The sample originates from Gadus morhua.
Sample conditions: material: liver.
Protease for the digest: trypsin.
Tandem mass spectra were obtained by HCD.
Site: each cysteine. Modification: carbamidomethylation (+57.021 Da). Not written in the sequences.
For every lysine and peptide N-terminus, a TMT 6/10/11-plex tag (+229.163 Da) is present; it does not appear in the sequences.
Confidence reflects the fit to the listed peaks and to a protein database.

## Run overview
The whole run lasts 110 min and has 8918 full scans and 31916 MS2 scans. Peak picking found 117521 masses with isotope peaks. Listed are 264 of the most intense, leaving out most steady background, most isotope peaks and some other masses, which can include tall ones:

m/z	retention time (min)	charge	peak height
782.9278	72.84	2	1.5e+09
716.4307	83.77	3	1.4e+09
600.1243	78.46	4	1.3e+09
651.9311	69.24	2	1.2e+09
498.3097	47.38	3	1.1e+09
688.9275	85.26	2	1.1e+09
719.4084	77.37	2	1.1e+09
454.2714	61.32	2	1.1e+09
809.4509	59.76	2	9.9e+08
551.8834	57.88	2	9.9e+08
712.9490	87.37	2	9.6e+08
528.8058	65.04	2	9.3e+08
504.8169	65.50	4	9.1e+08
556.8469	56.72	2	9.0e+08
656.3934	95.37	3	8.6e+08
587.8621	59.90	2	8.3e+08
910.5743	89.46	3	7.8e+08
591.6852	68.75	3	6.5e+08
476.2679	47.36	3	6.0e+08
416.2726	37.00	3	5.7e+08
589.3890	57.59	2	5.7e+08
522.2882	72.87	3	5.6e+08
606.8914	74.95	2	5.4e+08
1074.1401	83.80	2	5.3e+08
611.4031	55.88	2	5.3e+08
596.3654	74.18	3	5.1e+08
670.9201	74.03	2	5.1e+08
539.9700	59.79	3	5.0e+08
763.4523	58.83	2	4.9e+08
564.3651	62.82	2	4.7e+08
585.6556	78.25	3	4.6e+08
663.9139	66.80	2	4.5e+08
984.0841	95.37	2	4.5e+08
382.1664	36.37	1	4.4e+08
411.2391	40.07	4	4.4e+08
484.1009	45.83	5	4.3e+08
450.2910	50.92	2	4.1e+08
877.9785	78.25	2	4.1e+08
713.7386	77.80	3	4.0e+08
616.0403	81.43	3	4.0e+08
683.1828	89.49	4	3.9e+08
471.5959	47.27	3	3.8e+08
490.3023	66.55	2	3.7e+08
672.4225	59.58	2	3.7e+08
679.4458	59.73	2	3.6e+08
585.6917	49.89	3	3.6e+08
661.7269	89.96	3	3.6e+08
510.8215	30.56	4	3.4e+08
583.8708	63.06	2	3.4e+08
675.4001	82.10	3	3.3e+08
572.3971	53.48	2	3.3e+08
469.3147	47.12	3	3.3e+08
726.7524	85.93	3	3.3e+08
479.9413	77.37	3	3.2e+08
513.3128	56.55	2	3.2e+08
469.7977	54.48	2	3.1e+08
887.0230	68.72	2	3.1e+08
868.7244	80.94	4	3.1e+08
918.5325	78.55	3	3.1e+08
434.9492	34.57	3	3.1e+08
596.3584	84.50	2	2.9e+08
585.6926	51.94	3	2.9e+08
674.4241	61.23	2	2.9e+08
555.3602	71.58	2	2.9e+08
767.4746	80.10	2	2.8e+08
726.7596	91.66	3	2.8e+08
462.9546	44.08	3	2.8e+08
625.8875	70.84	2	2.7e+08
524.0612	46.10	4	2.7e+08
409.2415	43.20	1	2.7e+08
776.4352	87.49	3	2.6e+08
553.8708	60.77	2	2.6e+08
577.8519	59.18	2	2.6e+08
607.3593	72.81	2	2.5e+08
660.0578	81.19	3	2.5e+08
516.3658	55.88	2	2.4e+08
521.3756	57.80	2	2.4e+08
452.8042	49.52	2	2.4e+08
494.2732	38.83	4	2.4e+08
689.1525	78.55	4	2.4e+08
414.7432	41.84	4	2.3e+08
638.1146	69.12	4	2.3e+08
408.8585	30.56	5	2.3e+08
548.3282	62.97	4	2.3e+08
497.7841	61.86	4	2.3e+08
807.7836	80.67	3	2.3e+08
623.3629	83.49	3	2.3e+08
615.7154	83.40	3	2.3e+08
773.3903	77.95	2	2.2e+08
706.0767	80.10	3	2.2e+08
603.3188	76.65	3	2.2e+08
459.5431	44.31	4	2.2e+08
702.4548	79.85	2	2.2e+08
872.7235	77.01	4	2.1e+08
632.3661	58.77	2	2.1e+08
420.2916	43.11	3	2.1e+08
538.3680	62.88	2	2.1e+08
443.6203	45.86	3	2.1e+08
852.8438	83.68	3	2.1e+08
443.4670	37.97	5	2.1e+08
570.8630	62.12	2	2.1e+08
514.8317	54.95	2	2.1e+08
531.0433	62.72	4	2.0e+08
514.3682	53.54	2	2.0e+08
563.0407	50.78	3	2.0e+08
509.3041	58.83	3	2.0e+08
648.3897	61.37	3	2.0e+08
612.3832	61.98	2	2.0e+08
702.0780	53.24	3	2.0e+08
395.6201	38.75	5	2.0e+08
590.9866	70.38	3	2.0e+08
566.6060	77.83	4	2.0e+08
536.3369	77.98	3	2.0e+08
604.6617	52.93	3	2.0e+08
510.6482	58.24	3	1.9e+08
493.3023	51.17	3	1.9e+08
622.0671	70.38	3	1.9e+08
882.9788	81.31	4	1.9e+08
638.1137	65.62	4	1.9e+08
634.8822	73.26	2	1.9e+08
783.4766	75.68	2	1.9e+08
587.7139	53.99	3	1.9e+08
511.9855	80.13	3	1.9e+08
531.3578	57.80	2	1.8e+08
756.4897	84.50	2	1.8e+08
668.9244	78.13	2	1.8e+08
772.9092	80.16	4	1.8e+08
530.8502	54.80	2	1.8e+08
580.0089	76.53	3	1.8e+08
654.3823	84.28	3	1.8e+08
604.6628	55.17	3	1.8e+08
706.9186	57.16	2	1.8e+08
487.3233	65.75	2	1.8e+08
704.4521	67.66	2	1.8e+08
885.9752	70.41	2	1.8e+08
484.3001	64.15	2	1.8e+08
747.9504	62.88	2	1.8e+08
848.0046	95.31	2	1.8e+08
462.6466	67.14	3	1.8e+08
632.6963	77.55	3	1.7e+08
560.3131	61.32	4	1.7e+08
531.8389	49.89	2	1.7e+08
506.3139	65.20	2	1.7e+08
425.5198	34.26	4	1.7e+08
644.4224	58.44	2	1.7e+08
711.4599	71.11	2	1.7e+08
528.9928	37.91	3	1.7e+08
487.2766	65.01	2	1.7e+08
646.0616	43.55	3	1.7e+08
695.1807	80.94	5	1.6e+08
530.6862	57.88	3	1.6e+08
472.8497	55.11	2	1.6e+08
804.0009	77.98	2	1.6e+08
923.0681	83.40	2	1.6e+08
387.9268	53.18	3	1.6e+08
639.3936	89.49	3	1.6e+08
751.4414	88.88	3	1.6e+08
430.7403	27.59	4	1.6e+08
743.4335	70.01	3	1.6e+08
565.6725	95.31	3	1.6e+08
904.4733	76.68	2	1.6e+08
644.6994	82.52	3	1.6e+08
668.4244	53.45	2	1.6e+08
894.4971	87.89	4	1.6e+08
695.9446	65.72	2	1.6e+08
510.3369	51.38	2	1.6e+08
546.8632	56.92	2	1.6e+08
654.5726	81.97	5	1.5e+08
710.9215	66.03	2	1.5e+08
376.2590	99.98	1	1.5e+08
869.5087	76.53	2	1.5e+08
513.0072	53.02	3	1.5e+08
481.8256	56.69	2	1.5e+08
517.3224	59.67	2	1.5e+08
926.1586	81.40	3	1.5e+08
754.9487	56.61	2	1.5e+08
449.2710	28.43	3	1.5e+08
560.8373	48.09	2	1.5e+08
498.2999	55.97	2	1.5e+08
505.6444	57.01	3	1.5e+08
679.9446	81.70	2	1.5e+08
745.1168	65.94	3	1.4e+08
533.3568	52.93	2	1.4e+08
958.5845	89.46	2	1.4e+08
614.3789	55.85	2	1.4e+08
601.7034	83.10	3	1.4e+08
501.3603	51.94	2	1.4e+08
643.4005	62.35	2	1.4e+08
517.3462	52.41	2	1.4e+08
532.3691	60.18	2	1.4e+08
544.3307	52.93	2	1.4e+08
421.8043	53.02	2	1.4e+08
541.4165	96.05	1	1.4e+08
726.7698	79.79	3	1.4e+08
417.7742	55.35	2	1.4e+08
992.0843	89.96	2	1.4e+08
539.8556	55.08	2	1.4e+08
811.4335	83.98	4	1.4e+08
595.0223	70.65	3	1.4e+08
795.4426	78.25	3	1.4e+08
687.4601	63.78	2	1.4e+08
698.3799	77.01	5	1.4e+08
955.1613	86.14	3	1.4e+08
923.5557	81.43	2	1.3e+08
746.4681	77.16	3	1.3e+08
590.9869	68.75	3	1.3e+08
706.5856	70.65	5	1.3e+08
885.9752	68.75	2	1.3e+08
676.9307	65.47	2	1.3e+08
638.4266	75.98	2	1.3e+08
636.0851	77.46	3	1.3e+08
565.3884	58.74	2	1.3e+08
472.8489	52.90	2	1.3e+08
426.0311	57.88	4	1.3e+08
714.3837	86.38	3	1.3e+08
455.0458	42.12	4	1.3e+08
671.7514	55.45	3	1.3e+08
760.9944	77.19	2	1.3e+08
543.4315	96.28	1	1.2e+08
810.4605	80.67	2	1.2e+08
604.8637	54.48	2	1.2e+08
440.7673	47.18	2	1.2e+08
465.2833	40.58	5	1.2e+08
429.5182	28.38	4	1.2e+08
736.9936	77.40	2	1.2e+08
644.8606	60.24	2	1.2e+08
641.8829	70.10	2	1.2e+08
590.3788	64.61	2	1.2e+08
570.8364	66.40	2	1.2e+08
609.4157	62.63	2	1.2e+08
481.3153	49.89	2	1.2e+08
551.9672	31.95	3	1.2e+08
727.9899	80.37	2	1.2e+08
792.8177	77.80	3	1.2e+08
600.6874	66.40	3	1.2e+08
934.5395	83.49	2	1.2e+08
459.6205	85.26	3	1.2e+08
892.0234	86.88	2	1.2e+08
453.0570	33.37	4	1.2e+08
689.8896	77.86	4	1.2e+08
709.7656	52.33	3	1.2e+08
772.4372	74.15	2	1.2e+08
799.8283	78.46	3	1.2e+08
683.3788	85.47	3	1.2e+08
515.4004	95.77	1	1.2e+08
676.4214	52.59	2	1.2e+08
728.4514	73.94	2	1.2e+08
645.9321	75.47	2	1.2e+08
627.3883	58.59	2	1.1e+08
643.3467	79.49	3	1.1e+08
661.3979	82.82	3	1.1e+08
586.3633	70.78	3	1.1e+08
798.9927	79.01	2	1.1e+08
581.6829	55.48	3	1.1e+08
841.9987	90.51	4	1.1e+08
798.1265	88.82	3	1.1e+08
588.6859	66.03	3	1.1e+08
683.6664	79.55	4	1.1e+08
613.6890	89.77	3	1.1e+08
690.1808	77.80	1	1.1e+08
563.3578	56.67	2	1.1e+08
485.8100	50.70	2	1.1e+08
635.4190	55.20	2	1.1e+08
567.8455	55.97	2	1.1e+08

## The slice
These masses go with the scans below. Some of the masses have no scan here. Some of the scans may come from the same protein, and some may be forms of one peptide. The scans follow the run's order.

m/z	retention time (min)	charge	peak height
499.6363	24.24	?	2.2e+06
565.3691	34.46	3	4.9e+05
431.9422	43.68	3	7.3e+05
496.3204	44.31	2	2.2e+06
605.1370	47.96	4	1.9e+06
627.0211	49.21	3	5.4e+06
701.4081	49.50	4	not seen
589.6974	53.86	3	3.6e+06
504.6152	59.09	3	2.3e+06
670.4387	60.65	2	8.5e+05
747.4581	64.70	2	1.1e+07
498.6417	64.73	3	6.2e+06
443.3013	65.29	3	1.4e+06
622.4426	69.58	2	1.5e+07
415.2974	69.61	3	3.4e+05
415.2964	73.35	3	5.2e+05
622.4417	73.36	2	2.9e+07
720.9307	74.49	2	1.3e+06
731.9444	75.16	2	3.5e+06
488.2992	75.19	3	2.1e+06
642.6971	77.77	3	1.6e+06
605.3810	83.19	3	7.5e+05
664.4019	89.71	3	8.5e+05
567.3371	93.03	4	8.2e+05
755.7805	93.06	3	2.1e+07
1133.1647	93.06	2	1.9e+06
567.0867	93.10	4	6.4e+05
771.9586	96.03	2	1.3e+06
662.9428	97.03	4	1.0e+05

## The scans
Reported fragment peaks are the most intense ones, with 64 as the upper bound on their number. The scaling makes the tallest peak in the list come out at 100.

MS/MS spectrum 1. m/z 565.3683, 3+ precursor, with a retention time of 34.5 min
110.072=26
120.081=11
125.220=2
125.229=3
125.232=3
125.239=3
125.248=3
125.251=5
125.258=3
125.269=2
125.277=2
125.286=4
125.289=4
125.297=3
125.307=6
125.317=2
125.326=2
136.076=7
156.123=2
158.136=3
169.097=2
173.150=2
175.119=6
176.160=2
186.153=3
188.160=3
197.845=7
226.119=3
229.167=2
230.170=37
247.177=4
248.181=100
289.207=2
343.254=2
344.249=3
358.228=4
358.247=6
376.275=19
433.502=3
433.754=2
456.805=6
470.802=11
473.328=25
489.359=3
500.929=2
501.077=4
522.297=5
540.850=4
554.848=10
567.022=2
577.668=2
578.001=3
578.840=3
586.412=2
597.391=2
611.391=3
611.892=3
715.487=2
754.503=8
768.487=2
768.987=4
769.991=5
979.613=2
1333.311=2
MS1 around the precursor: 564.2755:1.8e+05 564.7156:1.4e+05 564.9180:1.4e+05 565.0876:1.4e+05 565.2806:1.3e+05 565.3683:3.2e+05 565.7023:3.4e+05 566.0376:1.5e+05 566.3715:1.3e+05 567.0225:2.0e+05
Candidates:
1) QKPQPALPK (99%)
From: Death-associated protein (A0A8C5C0A1)
Ions assigned: 230.170 = whole tag, 473.328 = y2, 376.275 = y1, 470.802 = b4++, 554.848 = b6++, 754.503 = y5, 358.247 = b2++, 358.228 = b1, 611.892 = b7++ M+1, 611.391 = b7++, 586.412 = y3, 715.487 = b2, 979.613 = y7

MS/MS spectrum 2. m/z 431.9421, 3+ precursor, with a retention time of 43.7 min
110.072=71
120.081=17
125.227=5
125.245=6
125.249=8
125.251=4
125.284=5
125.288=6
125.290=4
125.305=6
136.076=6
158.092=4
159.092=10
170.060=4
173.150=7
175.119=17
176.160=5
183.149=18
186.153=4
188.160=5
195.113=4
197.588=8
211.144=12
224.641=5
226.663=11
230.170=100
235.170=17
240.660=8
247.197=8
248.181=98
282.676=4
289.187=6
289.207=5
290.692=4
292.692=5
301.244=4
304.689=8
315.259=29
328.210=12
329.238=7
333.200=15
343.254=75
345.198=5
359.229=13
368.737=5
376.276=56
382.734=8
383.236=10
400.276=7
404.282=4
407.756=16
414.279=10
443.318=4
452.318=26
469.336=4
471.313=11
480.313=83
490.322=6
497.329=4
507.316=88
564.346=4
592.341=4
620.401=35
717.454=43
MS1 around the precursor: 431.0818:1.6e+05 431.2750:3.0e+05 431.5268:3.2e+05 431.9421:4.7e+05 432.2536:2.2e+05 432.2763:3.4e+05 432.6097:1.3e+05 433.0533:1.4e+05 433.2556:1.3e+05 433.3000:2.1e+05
Candidates:
1) LHPPLMK (99%)
From: Tumor protein p53-inducible protein 11 (tp53i11, A0A8C4ZCV7)
Ions assigned: 230.170 = whole tag, 507.316 = y2, 480.313 = b2, 343.254 = b1, 110.072 = immonium H, 376.276 = y1, 717.454 = y4, 620.401 = y3, 315.259 = a1, 452.318 = a2, 183.149 = int PL-CO, 407.756 = y5++, 359.229 = y4++, 211.144 = int PL, 240.660 = b2++, 289.187 = b3++, 195.113 = int PP

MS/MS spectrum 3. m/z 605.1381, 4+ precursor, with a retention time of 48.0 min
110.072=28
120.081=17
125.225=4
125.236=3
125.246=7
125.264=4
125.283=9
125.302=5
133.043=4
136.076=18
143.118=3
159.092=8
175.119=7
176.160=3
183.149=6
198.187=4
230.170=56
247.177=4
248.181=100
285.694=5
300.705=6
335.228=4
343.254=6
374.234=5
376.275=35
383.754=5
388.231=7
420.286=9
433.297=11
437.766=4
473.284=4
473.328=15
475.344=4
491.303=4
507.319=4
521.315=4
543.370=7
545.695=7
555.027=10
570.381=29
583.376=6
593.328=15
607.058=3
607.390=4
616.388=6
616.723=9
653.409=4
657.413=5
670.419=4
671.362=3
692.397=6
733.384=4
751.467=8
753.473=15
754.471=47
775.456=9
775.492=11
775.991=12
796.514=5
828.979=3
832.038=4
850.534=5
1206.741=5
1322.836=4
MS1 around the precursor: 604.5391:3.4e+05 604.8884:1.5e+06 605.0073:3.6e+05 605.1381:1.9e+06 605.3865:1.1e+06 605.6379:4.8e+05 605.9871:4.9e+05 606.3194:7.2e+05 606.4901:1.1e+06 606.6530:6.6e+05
Candidates:
1) ITRPAVPIEVKPSPPK via the M+1 peak (99%)
From: La ribonucleoprotein 4Aa (A0A8C5F629)
Ions assigned: 230.170 = whole tag, 754.471 = y5, 376.275 = y1, 570.381 = y3, 473.328 = y2, 775.991 = y10++ M+1, 775.492 = y10++, 555.027 = b11+++, 616.723 = b13+++ M+1, 751.467 = b5-NH3, 300.705 = b3++, 343.254 = b1, 583.376 = b3-NH3, 616.388 = b13+++, 285.694 = y3++, 657.413 = y4, 850.534 = b6-NH3, 1206.741 = b9, 796.514 = int PIEVK, 670.419 = y8++, 653.409 = b10++, 832.038 = b11++

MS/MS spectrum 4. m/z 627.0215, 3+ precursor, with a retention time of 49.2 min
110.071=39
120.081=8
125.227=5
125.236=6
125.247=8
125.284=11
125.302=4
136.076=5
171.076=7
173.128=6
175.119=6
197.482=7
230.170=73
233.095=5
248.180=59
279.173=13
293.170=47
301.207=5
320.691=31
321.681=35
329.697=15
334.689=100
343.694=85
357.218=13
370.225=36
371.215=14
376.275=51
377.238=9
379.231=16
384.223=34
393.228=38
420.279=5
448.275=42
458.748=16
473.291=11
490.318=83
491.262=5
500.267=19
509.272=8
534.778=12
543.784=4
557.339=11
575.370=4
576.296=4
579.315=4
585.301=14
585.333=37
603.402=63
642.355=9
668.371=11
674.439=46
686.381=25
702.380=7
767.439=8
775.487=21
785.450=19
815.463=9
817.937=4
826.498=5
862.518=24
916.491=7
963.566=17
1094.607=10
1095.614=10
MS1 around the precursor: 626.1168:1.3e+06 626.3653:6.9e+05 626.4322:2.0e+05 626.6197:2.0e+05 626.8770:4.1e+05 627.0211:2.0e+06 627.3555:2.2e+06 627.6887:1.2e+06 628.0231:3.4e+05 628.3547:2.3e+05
Candidates:
1) FAHTVMTSTALNK (99%)
From: Inter-alpha-trypsin inhibitor heavy chain H3 (A0A8C5AEL9)
Ions assigned: 334.689 = b4-H2O++, 343.694 = b4++, 490.318 = y2, 230.170 = whole tag, 603.402 = y3, 376.275 = y1, 293.170 = b3++, 674.439 = y4, 448.275 = b2, 110.071 = immonium H, 393.228 = b5++, 585.333 = b3, 384.223 = b5-H2O++, 686.381 = b4, 862.518 = y6, 775.487 = y5, 500.267 = b7-H2O++, 785.450 = b5, 963.566 = y7, 458.748 = b6++, 668.371 = b4-H2O, 473.291 = y2-NH3, 557.339 = a3, 1095.614 = y8 M+1, 1094.607 = y8, 377.238 = b1, 767.439 = b5-H2O, 509.272 = b7++, 120.081 = immonium F, 916.491 = b6, 233.095 = int MT, 420.279 = a2, 543.784 = b8-H2O++

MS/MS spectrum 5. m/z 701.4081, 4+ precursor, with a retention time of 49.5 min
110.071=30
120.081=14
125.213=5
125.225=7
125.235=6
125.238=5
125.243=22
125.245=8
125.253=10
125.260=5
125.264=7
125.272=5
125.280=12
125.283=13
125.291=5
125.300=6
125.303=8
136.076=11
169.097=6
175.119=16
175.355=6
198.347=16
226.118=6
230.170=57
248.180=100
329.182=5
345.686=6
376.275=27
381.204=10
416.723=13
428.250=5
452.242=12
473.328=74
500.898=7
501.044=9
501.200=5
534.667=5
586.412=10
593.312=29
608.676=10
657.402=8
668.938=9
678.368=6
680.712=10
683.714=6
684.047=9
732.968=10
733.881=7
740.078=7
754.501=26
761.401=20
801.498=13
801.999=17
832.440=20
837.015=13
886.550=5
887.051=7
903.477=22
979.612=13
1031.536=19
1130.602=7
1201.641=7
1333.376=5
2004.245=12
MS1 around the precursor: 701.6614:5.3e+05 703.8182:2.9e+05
Against scan 1, the neutral mass is about 1108.52 Da heavier. Shared peaks include that scan's y1, y2, y3, y5 and y7.
Candidates:
1) DFTPAAAQVAHQKPQPALPK (99%)
From: Death-associated protein (A0A8C5C0A1)
Ions assigned: 473.328 = y2, 230.170 = whole tag, 110.071 = immonium H, 593.312 = b3, 376.275 = y1, 754.501 = y5, 903.477 = b7, 832.440 = b6, 761.401 = b5, 1031.536 = b8, 801.999 = y10++ M+1, 120.081 = immonium F, 837.015 = y11++, 801.498 = y10++, 979.612 = y7, 608.676 = b13+++, 586.412 = y3, 732.968 = y9++, 668.938 = y8++, 684.047 = b15+++ M+1, 1201.641 = b10, 1130.602 = b9, 887.051 = y12++ M+1, 733.881 = b12++, 226.118 = int PQ, 169.097 = int PA, 683.714 = b15+++, 886.550 = y12++, 534.667 = y10+++

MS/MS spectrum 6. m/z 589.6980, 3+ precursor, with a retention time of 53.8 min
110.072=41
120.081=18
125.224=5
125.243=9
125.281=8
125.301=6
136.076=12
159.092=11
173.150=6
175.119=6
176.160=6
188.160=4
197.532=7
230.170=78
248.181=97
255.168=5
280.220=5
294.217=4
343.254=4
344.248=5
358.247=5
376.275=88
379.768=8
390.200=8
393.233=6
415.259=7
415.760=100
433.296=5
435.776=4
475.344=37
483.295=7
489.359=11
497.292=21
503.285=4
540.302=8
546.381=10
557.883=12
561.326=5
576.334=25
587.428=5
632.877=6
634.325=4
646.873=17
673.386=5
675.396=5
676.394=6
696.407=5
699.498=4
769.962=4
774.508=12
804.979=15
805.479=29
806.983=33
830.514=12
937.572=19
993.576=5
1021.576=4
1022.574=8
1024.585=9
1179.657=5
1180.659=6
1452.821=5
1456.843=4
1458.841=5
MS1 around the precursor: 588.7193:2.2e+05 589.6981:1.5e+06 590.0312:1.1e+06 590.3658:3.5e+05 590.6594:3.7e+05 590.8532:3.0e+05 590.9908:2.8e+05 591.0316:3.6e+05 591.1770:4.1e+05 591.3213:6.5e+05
Candidates:
1) KQDYWLVK (99%)
From: Cathepsin L.1 (ctsl.1, A0A8C5F9U9)
Ions assigned: 415.760 = b3++, 376.275 = y1, 230.170 = whole tag, 475.344 = y2, 497.292 = b4++, 937.572 = y5, 646.873 = b6++, 136.076 = immonium Y, 774.508 = y4, 830.514 = b3, 159.092 = immonium W, 1180.659 = y7, 587.428 = b1, 1179.657 = b5, 358.247 = b2++, 696.407 = b7++, 993.576 = b4, 294.217 = b1++

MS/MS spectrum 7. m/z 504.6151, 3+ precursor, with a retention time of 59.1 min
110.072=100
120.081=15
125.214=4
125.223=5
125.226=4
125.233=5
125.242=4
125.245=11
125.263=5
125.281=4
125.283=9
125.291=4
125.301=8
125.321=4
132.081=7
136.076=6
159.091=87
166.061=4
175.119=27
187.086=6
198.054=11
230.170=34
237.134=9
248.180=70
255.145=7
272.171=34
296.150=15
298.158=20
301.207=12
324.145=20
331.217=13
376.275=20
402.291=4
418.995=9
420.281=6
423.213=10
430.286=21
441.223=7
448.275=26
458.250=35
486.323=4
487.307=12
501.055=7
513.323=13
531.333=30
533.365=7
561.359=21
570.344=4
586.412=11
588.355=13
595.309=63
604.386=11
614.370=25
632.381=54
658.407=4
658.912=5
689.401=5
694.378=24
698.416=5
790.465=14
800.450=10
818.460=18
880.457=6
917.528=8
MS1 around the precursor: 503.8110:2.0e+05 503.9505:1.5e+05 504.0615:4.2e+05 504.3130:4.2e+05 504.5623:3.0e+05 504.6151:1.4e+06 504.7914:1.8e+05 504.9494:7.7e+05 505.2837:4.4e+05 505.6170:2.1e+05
Candidates:
1) TVTTWVHWPR (99%)
From: Equilibrative nucleoside transporter 2-like (LOC115529749, A0A8C5C0B2)
Ions assigned: 110.072 = immonium H, 159.091 = immonium W, 595.309 = y4, 632.381 = b4, 458.250 = y3, 230.170 = whole tag, 272.171 = y2, 531.333 = b3, 175.119 = y1, 614.370 = b4-H2O, 694.378 = y5, 430.286 = b2, 324.145 = int HW, 298.158 = y4++, 818.460 = b5, 296.150 = int HW-CO, 790.465 = a5, 331.217 = b1, 513.323 = b3-H2O, 604.386 = a4, 800.450 = b5-H2O, 423.213 = int WVH, 237.134 = int VH, 917.528 = b6, 441.223 = y3-NH3, 255.145 = y2-NH3, 880.457 = y6, 402.291 = a2

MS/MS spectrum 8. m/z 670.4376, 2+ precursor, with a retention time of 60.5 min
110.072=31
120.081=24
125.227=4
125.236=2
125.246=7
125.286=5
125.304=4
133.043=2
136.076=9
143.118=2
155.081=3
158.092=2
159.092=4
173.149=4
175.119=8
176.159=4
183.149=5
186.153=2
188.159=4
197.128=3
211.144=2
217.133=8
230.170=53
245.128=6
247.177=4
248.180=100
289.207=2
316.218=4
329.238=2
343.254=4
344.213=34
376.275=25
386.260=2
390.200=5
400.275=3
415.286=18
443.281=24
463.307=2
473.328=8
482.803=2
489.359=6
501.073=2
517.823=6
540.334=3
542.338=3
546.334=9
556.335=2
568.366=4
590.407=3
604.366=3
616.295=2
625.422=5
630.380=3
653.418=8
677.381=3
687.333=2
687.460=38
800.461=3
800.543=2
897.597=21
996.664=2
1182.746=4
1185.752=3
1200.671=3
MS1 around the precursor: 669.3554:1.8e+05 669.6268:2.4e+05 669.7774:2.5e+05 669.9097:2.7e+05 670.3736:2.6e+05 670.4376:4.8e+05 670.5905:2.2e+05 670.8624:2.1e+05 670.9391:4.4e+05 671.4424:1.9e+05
Candidates:
1) NVPIPTLK (99%)
From: Tropomodulin 2 (A0A8C5FI48)
Ions assigned: 230.170 = whole tag, 687.460 = y4, 344.213 = b1, 376.275 = y1, 443.281 = b2, 897.597 = y6, 415.286 = a2, 653.418 = b4, 489.359 = y2, 625.422 = a4, 316.218 = a1, 540.334 = b3, 590.407 = y3, 800.543 = y5, 996.664 = y7

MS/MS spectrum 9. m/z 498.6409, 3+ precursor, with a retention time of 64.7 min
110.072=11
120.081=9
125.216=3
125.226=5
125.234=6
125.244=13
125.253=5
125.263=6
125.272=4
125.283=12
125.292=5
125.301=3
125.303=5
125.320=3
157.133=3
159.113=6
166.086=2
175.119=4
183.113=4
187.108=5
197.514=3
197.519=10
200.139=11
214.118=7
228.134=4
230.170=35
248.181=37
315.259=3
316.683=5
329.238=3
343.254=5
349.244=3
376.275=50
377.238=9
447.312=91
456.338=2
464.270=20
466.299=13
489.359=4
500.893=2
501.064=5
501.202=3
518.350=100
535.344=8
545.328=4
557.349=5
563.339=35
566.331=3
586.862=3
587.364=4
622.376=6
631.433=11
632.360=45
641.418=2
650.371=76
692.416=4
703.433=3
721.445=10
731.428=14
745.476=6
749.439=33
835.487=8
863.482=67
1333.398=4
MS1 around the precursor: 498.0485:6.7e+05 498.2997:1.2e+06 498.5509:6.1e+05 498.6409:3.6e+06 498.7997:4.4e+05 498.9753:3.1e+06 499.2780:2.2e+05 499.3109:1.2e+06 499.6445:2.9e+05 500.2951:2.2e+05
Candidates:
1) FSVSVNIAAK (99%)
From: Inter-alpha-trypsin inhibitor heavy chain H3 (A0A8C5AEL9)
Ions assigned: 518.350 = y3, 447.312 = y2, 650.371 = b4, 863.482 = b6, 376.275 = y1, 632.360 = b4-H2O, 230.170 = whole tag, 563.339 = b3, 749.439 = b5, 464.270 = b2, 731.428 = b5-H2O, 200.139 = int NI-CO, 631.433 = y4, 721.445 = a5, 120.081 = immonium F, 377.238 = b1, 535.344 = a3, 835.487 = a6, 214.118 = int VN, 622.376 = a4, 159.113 = int SV-CO, 745.476 = y5, 187.108 = int SV, 228.134 = int NI, 545.328 = b3-H2O, 349.244 = a1

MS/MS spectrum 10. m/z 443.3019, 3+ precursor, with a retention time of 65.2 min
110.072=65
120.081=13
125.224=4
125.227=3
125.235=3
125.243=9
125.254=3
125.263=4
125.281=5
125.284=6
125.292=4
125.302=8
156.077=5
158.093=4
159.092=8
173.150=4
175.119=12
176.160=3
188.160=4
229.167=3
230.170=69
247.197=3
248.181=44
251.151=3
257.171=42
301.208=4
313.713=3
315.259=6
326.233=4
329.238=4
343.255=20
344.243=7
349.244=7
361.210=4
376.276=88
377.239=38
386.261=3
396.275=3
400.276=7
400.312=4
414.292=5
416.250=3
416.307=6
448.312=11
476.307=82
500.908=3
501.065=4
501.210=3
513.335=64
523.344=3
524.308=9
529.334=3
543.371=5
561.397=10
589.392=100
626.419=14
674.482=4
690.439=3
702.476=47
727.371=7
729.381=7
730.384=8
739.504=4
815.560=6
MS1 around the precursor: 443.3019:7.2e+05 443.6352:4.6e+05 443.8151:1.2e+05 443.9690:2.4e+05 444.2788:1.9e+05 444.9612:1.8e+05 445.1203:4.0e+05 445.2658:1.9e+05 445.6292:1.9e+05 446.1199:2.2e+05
Candidates:
1) FVILLHK (99%)
From: Inter-alpha-trypsin inhibitor heavy chain H3 (A0A8C5AEL9)
Ions assigned: 589.392 = b3, 376.276 = y1, 476.307 = b2, 230.170 = whole tag, 110.072 = immonium H, 513.335 = y2, 702.476 = b4, 257.171 = y2++, 377.239 = b1, 626.419 = y3, 120.081 = immonium F, 448.312 = a2, 561.397 = a3, 349.244 = a1, 815.560 = b5, 674.482 = a4, 739.504 = y4, 313.713 = y3++, 251.151 = int LH

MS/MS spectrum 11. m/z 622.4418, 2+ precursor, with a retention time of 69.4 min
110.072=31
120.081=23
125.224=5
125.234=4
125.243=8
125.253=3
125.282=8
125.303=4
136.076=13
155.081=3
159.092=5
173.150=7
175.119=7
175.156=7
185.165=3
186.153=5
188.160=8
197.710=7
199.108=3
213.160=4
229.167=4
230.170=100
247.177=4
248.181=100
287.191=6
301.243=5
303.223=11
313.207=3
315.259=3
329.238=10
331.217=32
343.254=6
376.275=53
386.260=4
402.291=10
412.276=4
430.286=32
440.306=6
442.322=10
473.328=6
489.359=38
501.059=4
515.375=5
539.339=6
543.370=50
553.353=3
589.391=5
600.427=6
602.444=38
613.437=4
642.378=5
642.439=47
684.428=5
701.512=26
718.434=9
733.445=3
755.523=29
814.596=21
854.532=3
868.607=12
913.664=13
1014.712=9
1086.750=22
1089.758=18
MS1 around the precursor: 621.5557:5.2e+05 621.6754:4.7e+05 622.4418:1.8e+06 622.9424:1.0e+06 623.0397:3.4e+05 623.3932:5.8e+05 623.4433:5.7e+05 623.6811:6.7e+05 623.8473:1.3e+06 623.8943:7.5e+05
Candidates:
1) TVLVILK (99%)
From: Profilin (LOC115529555, A0A8C5FUV6)
Ions assigned: 230.170 = whole tag, 376.275 = y1, 543.370 = b3, 642.439 = b4, 602.444 = y3, 489.359 = y2, 430.286 = b2, 331.217 = b1, 755.523 = b5, 701.512 = y4, 814.596 = y5, 913.664 = y6, 868.607 = b6, 303.223 = a1, 402.291 = a2, 515.375 = a3, 412.276 = b2-H2O, 613.437 = precursor-H2O++, 213.160 = int VL, 185.165 = int VL-CO

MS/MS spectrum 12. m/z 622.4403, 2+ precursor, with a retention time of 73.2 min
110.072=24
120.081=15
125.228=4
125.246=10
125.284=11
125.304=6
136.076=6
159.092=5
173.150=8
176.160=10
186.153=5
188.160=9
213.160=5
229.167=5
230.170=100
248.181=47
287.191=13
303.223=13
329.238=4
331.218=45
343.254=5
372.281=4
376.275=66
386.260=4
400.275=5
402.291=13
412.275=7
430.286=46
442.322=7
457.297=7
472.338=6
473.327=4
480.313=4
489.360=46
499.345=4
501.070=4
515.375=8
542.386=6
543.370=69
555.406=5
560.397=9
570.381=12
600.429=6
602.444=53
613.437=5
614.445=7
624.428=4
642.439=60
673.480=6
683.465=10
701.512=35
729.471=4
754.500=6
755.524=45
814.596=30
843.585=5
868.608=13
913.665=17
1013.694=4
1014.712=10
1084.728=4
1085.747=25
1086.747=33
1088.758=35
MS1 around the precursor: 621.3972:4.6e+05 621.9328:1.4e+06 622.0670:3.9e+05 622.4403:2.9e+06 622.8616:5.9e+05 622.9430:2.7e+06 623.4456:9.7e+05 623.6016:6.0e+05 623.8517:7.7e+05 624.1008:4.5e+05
Same precursor as scan 11, but 4 min later. The peaks in common include scan 11's b5, b6, y1, y2, y3, y4, y5 and y6.
Candidates:
1) TVLVILK (99%)
From: Profilin (LOC115529555, A0A8C5FUV6)
Ions assigned: 230.170 = whole tag, 543.370 = b3, 376.275 = y1, 642.439 = b4, 602.444 = y3, 489.360 = y2, 430.286 = b2, 755.524 = b5, 331.218 = b1, 701.512 = y4, 814.596 = y5, 913.665 = y6, 303.223 = a1, 868.608 = b6, 402.291 = a2, 515.375 = a3, 412.275 = b2-H2O, 614.445 = a4, 472.338 = y2-NH3, 613.437 = precursor-H2O++, 213.160 = int VL, 624.428 = b4-H2O
Likely interfering peptide: GLGILALK, charge 2, m/z 621.93; its peaks: 400.275 = b2, 457.297 = b3, 560.397 = y3, 570.381 = b4, 673.480 = y4, 683.465 = b5, 754.500 = b6, 843.585 = y6

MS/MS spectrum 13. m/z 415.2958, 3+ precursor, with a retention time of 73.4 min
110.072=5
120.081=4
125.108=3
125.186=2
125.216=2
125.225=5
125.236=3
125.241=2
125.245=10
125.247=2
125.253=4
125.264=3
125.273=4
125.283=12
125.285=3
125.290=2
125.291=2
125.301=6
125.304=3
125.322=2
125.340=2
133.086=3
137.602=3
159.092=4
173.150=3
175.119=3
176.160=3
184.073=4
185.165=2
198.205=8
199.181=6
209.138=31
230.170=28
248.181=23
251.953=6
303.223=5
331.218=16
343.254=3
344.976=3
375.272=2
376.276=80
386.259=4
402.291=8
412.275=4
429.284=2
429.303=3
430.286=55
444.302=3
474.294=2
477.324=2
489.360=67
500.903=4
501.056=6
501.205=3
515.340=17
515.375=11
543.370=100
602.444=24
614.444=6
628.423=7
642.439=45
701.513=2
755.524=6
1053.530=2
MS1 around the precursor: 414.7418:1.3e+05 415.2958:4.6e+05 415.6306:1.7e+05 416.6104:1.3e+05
The same neutral mass as scan 12, in a different charge state and at about the same time. Recurring here: scan 12's b2, b3, b4, b5, y1, y2, y3 and y4.
Candidates:
1) TVLVILK (99%)
From: Profilin (LOC115529555, A0A8C5FUV6)
Ions assigned: 543.370 = b3, 376.276 = y1, 489.360 = y2, 430.286 = b2, 642.439 = b4, 230.170 = whole tag, 602.444 = y3, 331.218 = b1, 515.375 = a3, 402.291 = a2, 755.524 = b5, 614.444 = a4, 303.223 = a1, 412.275 = b2-H2O, 701.513 = y4

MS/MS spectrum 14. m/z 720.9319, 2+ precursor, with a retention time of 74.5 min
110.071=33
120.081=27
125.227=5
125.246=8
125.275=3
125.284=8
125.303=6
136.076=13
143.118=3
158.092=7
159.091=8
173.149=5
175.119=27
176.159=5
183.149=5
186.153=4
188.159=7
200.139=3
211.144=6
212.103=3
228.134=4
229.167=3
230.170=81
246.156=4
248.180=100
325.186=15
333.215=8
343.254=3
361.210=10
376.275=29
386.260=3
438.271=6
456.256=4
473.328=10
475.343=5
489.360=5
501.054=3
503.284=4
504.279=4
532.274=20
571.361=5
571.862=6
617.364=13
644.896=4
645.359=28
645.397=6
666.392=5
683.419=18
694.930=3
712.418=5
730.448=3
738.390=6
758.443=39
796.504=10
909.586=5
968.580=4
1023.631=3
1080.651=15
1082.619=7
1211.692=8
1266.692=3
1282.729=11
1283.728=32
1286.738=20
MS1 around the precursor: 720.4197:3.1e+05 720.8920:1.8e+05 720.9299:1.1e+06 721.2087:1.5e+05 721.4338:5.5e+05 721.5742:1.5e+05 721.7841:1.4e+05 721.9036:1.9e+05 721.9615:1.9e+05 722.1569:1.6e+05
Candidates:
1) MGNILPLNIAR (99%)
From: Cytochrome P450 2J2-like (LOC115555956, A0A8C4ZYN0)
Ions assigned: 230.170 = whole tag, 758.443 = b5, 645.359 = b4, 175.119 = y1, 532.274 = b3, 683.419 = y6, 1080.651 = y10, 325.186 = int PLN, 617.364 = a4, 796.504 = y7, 361.210 = b1, 333.215 = a1, 158.092 = y1-NH3, 1082.619 = b8, 438.271 = int NILP, 666.392 = y6-NH3, 712.418 = precursor-NH3++, 909.586 = y8, 504.279 = a3, 968.580 = b7, 246.156 = y2, 456.256 = y4-NH3, 730.448 = a5, 1023.631 = y9

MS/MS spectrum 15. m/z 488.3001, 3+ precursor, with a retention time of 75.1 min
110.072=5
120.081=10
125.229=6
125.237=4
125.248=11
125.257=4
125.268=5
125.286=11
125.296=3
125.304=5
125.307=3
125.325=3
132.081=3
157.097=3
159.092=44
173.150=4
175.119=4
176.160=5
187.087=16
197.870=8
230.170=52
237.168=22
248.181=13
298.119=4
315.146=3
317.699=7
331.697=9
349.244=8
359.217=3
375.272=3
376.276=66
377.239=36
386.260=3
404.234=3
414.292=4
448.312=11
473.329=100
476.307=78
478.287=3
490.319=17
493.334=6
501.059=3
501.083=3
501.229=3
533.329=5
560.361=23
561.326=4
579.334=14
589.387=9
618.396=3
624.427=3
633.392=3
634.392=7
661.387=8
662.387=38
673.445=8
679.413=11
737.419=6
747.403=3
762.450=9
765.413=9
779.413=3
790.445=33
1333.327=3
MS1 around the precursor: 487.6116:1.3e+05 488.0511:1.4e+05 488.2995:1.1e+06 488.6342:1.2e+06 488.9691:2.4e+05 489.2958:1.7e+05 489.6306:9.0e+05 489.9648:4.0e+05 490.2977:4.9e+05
Candidates:
1) FVWQLSPK (99%)
From: a variant or close relative of Inter-alpha-trypsin inhibitor heavy chain H3 (A0A8C5AEL9)
Ions assigned: 473.329 = y2, 476.307 = b2, 376.276 = y1, 230.170 = whole tag, 159.092 = immonium W, 662.387 = b3, 377.239 = b1, 790.445 = b4, 560.361 = y3, 237.168 = y2++, 448.312 = a2, 120.081 = immonium F, 762.450 = a4, 349.244 = a1, 673.445 = y4, 634.392 = a3, 315.146 = int WQ

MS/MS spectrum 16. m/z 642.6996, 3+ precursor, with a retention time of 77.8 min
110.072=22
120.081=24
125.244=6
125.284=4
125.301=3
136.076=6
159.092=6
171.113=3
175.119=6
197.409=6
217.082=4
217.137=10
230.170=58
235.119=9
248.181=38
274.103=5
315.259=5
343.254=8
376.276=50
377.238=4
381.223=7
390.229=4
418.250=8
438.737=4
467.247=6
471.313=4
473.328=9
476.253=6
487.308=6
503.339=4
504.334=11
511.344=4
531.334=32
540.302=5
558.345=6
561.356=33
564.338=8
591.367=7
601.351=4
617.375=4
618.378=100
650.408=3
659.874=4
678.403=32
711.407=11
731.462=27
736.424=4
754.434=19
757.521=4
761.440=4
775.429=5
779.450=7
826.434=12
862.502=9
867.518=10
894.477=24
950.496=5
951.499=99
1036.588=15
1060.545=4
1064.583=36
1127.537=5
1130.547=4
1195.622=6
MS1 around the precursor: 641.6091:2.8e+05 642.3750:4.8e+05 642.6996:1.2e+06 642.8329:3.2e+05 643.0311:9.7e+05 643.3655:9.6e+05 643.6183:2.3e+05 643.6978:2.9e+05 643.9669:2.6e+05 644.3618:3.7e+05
Candidates:
1) STLFTDGLMLGGQK (99%)
From: Profilin (LOC115529555, A0A8C5FUV6)
Ions assigned: 618.378 = y4, 951.499 = b7, 230.170 = whole tag, 376.276 = y1, 1064.583 = b8, 561.356 = y3, 531.334 = b3, 678.403 = b4, 731.462 = y5, 894.477 = b6, 120.081 = immonium F, 1036.588 = a8, 504.334 = y2, 862.502 = y6, 418.250 = b2, 779.450 = b5, 487.308 = y2-NH3, 1195.622 = b9, 274.103 = int TDG, 601.351 = y4-NH3, 503.339 = a3, 217.082 = int TD, 761.440 = b5-H2O, 650.408 = a4, 171.113 = int GL

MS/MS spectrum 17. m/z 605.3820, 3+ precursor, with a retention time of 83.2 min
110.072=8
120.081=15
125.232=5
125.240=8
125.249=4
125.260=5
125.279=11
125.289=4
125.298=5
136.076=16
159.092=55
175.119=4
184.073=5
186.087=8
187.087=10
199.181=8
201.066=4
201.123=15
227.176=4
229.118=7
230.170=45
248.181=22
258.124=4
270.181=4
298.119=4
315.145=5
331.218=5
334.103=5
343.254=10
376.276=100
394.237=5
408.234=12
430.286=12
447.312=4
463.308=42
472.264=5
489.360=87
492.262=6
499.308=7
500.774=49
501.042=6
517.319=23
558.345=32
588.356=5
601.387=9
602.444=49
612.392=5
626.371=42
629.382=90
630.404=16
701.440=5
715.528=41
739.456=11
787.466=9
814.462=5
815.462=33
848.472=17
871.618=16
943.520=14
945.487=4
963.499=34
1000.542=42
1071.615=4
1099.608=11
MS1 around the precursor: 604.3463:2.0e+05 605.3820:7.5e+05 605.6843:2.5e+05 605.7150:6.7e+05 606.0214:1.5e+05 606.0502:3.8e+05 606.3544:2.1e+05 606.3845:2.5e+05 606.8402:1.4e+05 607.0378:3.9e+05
Candidates:
1) LSQAWQGVLLLK (99%)
From: RNA-binding protein 15 (A0A8C5FDN4)
Ions assigned: 376.276 = y1, 629.382 = b4, 489.360 = y2, 159.092 = immonium W, 602.444 = y3, 230.170 = whole tag, 1000.542 = b7, 715.528 = y4, 815.462 = b5, 558.345 = b3, 871.618 = y6, 943.520 = b6, 430.286 = b2, 1099.608 = b8, 343.254 = b1, 601.387 = a4, 787.466 = a5, 186.087 = int QG, 199.181 = int LL-CO, 315.145 = int WQ, 1071.615 = a8, 227.176 = int LL, 270.181 = int GVL, 258.124 = int AW

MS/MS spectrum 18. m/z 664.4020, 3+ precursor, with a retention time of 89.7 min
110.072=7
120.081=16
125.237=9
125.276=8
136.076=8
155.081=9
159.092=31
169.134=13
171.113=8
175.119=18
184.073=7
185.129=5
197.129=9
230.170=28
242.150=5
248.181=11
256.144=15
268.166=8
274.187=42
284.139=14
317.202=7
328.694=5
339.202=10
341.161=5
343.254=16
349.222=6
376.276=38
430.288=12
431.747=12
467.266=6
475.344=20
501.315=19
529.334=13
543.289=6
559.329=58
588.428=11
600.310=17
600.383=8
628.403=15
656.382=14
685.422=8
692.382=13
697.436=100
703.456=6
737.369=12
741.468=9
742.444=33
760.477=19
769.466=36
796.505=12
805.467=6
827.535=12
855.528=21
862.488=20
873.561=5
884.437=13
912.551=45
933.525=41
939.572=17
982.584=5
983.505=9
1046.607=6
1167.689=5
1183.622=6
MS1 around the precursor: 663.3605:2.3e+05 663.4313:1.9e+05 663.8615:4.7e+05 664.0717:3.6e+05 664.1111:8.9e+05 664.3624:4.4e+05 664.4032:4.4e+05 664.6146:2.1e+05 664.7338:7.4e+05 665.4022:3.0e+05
Candidates:
1) LWVGGLGPWVPVAALAR (90%)
From: RNA-binding protein 15 (A0A8C5FDN4)
Ions assigned: 697.436 = y7, 912.551 = b7, 742.444 = b5, 159.092 = immonium W, 230.170 = whole tag, 855.528 = b6, 501.315 = y5, 175.119 = y1, 343.254 = b1, 628.403 = b3, 529.334 = b2, 796.505 = y8, 827.535 = a6, 339.202 = int PVAA, 268.166 = int LGP, 685.422 = b4, 600.383 = y6, 349.222 = y7++, 982.584 = y9, 341.161 = int GPW, 242.150 = int VAA
Likely interfering peptide: SLEPLLGLAWCSLVFHGPGDVR, charge 4, m/z 663.86; its peaks: 274.187 = y2, 430.288 = b2, 543.289 = y5, 559.329 = b3, 600.310 = y6, 656.382 = b4, 737.369 = y7, 769.466 = b5, 884.437 = y8, 939.572 = b7, 983.505 = y9, 1183.622 = y11

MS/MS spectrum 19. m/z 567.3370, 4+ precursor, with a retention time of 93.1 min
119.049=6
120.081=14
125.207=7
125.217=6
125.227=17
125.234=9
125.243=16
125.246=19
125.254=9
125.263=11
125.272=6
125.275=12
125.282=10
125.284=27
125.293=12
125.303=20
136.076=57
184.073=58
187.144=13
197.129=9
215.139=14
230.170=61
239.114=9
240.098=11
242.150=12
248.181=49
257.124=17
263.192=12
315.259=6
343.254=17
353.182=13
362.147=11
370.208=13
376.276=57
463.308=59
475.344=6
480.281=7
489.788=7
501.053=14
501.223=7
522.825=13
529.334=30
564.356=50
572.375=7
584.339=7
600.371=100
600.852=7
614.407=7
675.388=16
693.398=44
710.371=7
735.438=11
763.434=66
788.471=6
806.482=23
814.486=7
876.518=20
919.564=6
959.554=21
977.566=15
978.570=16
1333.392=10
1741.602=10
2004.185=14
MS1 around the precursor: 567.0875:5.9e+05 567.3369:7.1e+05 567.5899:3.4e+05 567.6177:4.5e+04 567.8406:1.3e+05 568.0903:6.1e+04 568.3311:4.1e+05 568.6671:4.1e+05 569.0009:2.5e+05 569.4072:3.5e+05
Candidates:
1) LWAYLTIQQLLETSK via the M+1 peak (98%)
From: Inter-alpha-trypsin inhibitor heavy chain H3 (A0A8C5AEL9)
Ions assigned: 600.371 = b3, 763.434 = b4, 230.170 = whole tag, 463.308 = y2, 136.076 = immonium Y, 376.276 = y1, 564.356 = y3, 693.398 = y4, 529.334 = b2, 806.482 = y5, 959.554 = b6-H2O, 876.518 = b5, 257.124 = int QQ, 343.254 = b1, 675.388 = y4-H2O, 978.570 = b6 M+1, 977.566 = b6, 215.139 = int LT, 370.208 = int IQQ, 187.144 = int LT-CO, 242.150 = int IQ, 735.438 = a4, 197.129 = int LT-H2O, 572.375 = a3, 919.564 = y6, 788.471 = y5-H2O, 315.259 = a1

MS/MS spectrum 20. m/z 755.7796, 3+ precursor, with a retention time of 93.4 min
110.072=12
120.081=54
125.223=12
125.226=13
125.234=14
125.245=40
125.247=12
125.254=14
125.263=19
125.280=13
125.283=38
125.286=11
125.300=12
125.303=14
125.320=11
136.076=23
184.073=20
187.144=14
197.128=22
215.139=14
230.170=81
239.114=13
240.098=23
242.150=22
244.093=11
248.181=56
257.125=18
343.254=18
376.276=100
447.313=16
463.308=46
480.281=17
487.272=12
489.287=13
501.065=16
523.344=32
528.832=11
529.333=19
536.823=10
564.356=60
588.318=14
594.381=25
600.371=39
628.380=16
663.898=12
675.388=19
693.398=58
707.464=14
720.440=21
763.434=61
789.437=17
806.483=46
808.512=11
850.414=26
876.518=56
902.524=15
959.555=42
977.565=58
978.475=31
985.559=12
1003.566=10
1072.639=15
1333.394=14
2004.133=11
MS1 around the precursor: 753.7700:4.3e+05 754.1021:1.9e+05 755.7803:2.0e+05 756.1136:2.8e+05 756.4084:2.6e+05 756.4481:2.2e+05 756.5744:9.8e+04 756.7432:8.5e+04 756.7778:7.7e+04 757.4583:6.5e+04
Candidates:
1) LWAYLTIQQLLETSK (99%)
From: Inter-alpha-trypsin inhibitor heavy chain H3 (A0A8C5AEL9)
Ions assigned: 376.276 = y1, 230.170 = whole tag, 763.434 = b4, 564.356 = y3, 693.398 = y4, 977.565 = b6, 876.518 = b5, 806.483 = y5, 463.308 = y2, 959.555 = b6-H2O, 600.371 = b3, 136.076 = immonium Y, 242.150 = int IQ, 197.128 = int LT-H2O, 529.333 = b2, 675.388 = y4-H2O, 257.125 = int QQ, 343.254 = b1, 1072.639 = b7-H2O, 215.139 = int LT, 187.144 = int LT-CO
Likely interfering peptide: IDLSMLTIGDGLTLAFK, charge 3, m/z 756.11; its peaks: 523.344 = y2, 594.381 = y3, 707.464 = y4, 789.437 = b5, 808.512 = y5, 902.524 = b6, 1003.566 = b7

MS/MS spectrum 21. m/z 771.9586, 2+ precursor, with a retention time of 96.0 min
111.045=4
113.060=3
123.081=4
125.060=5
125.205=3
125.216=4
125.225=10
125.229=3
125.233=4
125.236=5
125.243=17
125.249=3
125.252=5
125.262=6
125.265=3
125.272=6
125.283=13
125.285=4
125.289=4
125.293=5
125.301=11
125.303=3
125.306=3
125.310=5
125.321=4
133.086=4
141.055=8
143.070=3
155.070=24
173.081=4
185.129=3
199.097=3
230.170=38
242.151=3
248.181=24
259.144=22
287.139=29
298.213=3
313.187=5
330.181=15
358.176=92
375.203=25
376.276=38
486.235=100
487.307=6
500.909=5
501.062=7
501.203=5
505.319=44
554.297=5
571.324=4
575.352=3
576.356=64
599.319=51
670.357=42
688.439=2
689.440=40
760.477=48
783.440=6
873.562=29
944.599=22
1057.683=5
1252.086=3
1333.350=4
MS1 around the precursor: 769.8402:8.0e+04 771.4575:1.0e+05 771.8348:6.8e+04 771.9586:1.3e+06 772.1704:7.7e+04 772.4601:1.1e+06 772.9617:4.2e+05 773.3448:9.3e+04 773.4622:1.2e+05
Candidates: unassigned

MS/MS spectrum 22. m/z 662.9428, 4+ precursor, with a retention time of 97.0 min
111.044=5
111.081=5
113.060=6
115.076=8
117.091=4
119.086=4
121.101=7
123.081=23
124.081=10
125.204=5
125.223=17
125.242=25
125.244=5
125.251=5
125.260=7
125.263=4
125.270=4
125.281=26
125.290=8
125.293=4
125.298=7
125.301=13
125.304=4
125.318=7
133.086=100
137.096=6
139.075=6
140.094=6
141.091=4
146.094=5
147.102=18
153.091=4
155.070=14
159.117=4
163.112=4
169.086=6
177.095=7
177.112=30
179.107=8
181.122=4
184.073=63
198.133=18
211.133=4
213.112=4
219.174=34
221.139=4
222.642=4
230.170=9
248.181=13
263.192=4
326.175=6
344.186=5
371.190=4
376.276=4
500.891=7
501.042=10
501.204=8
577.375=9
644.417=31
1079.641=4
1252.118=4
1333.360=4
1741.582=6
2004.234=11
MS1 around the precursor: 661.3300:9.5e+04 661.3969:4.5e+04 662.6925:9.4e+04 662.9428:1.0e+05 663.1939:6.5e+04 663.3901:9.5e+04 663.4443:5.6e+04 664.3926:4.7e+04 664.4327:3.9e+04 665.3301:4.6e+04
Candidates: unidentified

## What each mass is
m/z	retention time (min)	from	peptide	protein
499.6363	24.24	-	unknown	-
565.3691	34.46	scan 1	QKPQPALPK	Death-associated protein (A0A8C5C0A1)
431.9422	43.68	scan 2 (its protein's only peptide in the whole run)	LHPPLMK	tp53i11 (rests on one peptide)
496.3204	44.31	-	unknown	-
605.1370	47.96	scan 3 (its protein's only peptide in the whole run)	ITRPAVPIEVKPSPPK via the M+1 peak	La ribonucleoprotein 4Aa (A0A8C5F629) (rests on one peptide)
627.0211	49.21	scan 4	FAHTVMTSTALNK	Inter-alpha-trypsin inhibitor heavy chain H3 (A0A8C5AEL9)
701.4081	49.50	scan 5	DFTPAAAQVAHQKPQPALPK	Death-associated protein (A0A8C5C0A1)
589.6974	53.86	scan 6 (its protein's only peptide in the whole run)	KQDYWLVK	ctsl.1 (rests on one peptide)
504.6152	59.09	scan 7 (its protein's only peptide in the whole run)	TVTTWVHWPR	Equilibrative nucleoside transporter 2-like (A0A8C5C0B2) (rests on one peptide)
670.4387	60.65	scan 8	NVPIPTLK	Tropomodulin 2 (A0A8C5FI48)
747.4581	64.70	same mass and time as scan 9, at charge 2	FSVSVNIAAK	Inter-alpha-trypsin inhibitor heavy chain H3 (A0A8C5AEL9)
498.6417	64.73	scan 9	FSVSVNIAAK	Inter-alpha-trypsin inhibitor heavy chain H3 (A0A8C5AEL9)
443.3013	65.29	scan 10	FVILLHK	Inter-alpha-trypsin inhibitor heavy chain H3 (A0A8C5AEL9)
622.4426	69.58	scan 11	TVLVILK	Profilin (A0A8C5FUV6)
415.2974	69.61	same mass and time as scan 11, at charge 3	TVLVILK	Profilin (A0A8C5FUV6)
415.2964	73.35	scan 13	TVLVILK	Profilin (A0A8C5FUV6)
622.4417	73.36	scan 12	TVLVILK	Profilin (A0A8C5FUV6)
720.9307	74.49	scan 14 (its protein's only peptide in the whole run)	MGNILPLNIAR	Cytochrome P450 2J2-like (A0A8C4ZYN0) (rests on one peptide)
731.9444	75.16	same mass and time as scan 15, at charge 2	FVWQLSPK	a variant or close relative of Inter-alpha-trypsin inhibitor heavy chain H3 (A0A8C5AEL9)
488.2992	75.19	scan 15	FVWQLSPK	a variant or close relative of Inter-alpha-trypsin inhibitor heavy chain H3 (A0A8C5AEL9)
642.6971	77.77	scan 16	STLFTDGLMLGGQK	Profilin (A0A8C5FUV6)
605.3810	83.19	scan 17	LSQAWQGVLLLK	RNA-binding protein 15 (A0A8C5FDN4)
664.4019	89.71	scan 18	LWVGGLGPWVPVAALAR	RNA-binding protein 15 (A0A8C5FDN4)
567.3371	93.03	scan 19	LWAYLTIQQLLETSK via the M+1 peak	Inter-alpha-trypsin inhibitor heavy chain H3 (A0A8C5AEL9)
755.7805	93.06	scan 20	LWAYLTIQQLLETSK	Inter-alpha-trypsin inhibitor heavy chain H3 (A0A8C5AEL9)
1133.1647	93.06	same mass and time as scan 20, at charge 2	LWAYLTIQQLLETSK	Inter-alpha-trypsin inhibitor heavy chain H3 (A0A8C5AEL9)
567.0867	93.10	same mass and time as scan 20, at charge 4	LWAYLTIQQLLETSK	Inter-alpha-trypsin inhibitor heavy chain H3 (A0A8C5AEL9)
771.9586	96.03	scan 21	unknown	-
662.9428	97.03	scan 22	unknown	-

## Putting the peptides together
- Scans 1 and 5: 2 peptides of Death-associated protein (A0A8C5C0A1). These scans cover residues 90-109 of its 125 residues.
- Scans 4, 9, 10, 15, 19 and 20: 5 peptides of Inter-alpha-trypsin inhibitor heavy chain H3 (A0A8C5AEL9) or of its close relatives.
- Scans 11, 12, 13 and 16: 2 peptides of Profilin (LOC115529555, A0A8C5FUV6). These scans cover residues 73-86 and 118-124 of its 150 residues.
- Scans 17 and 18: 2 peptides of RNA-binding protein 15 (A0A8C5FDN4). These scans cover residues 384-400 and 681-692 of its 849 residues.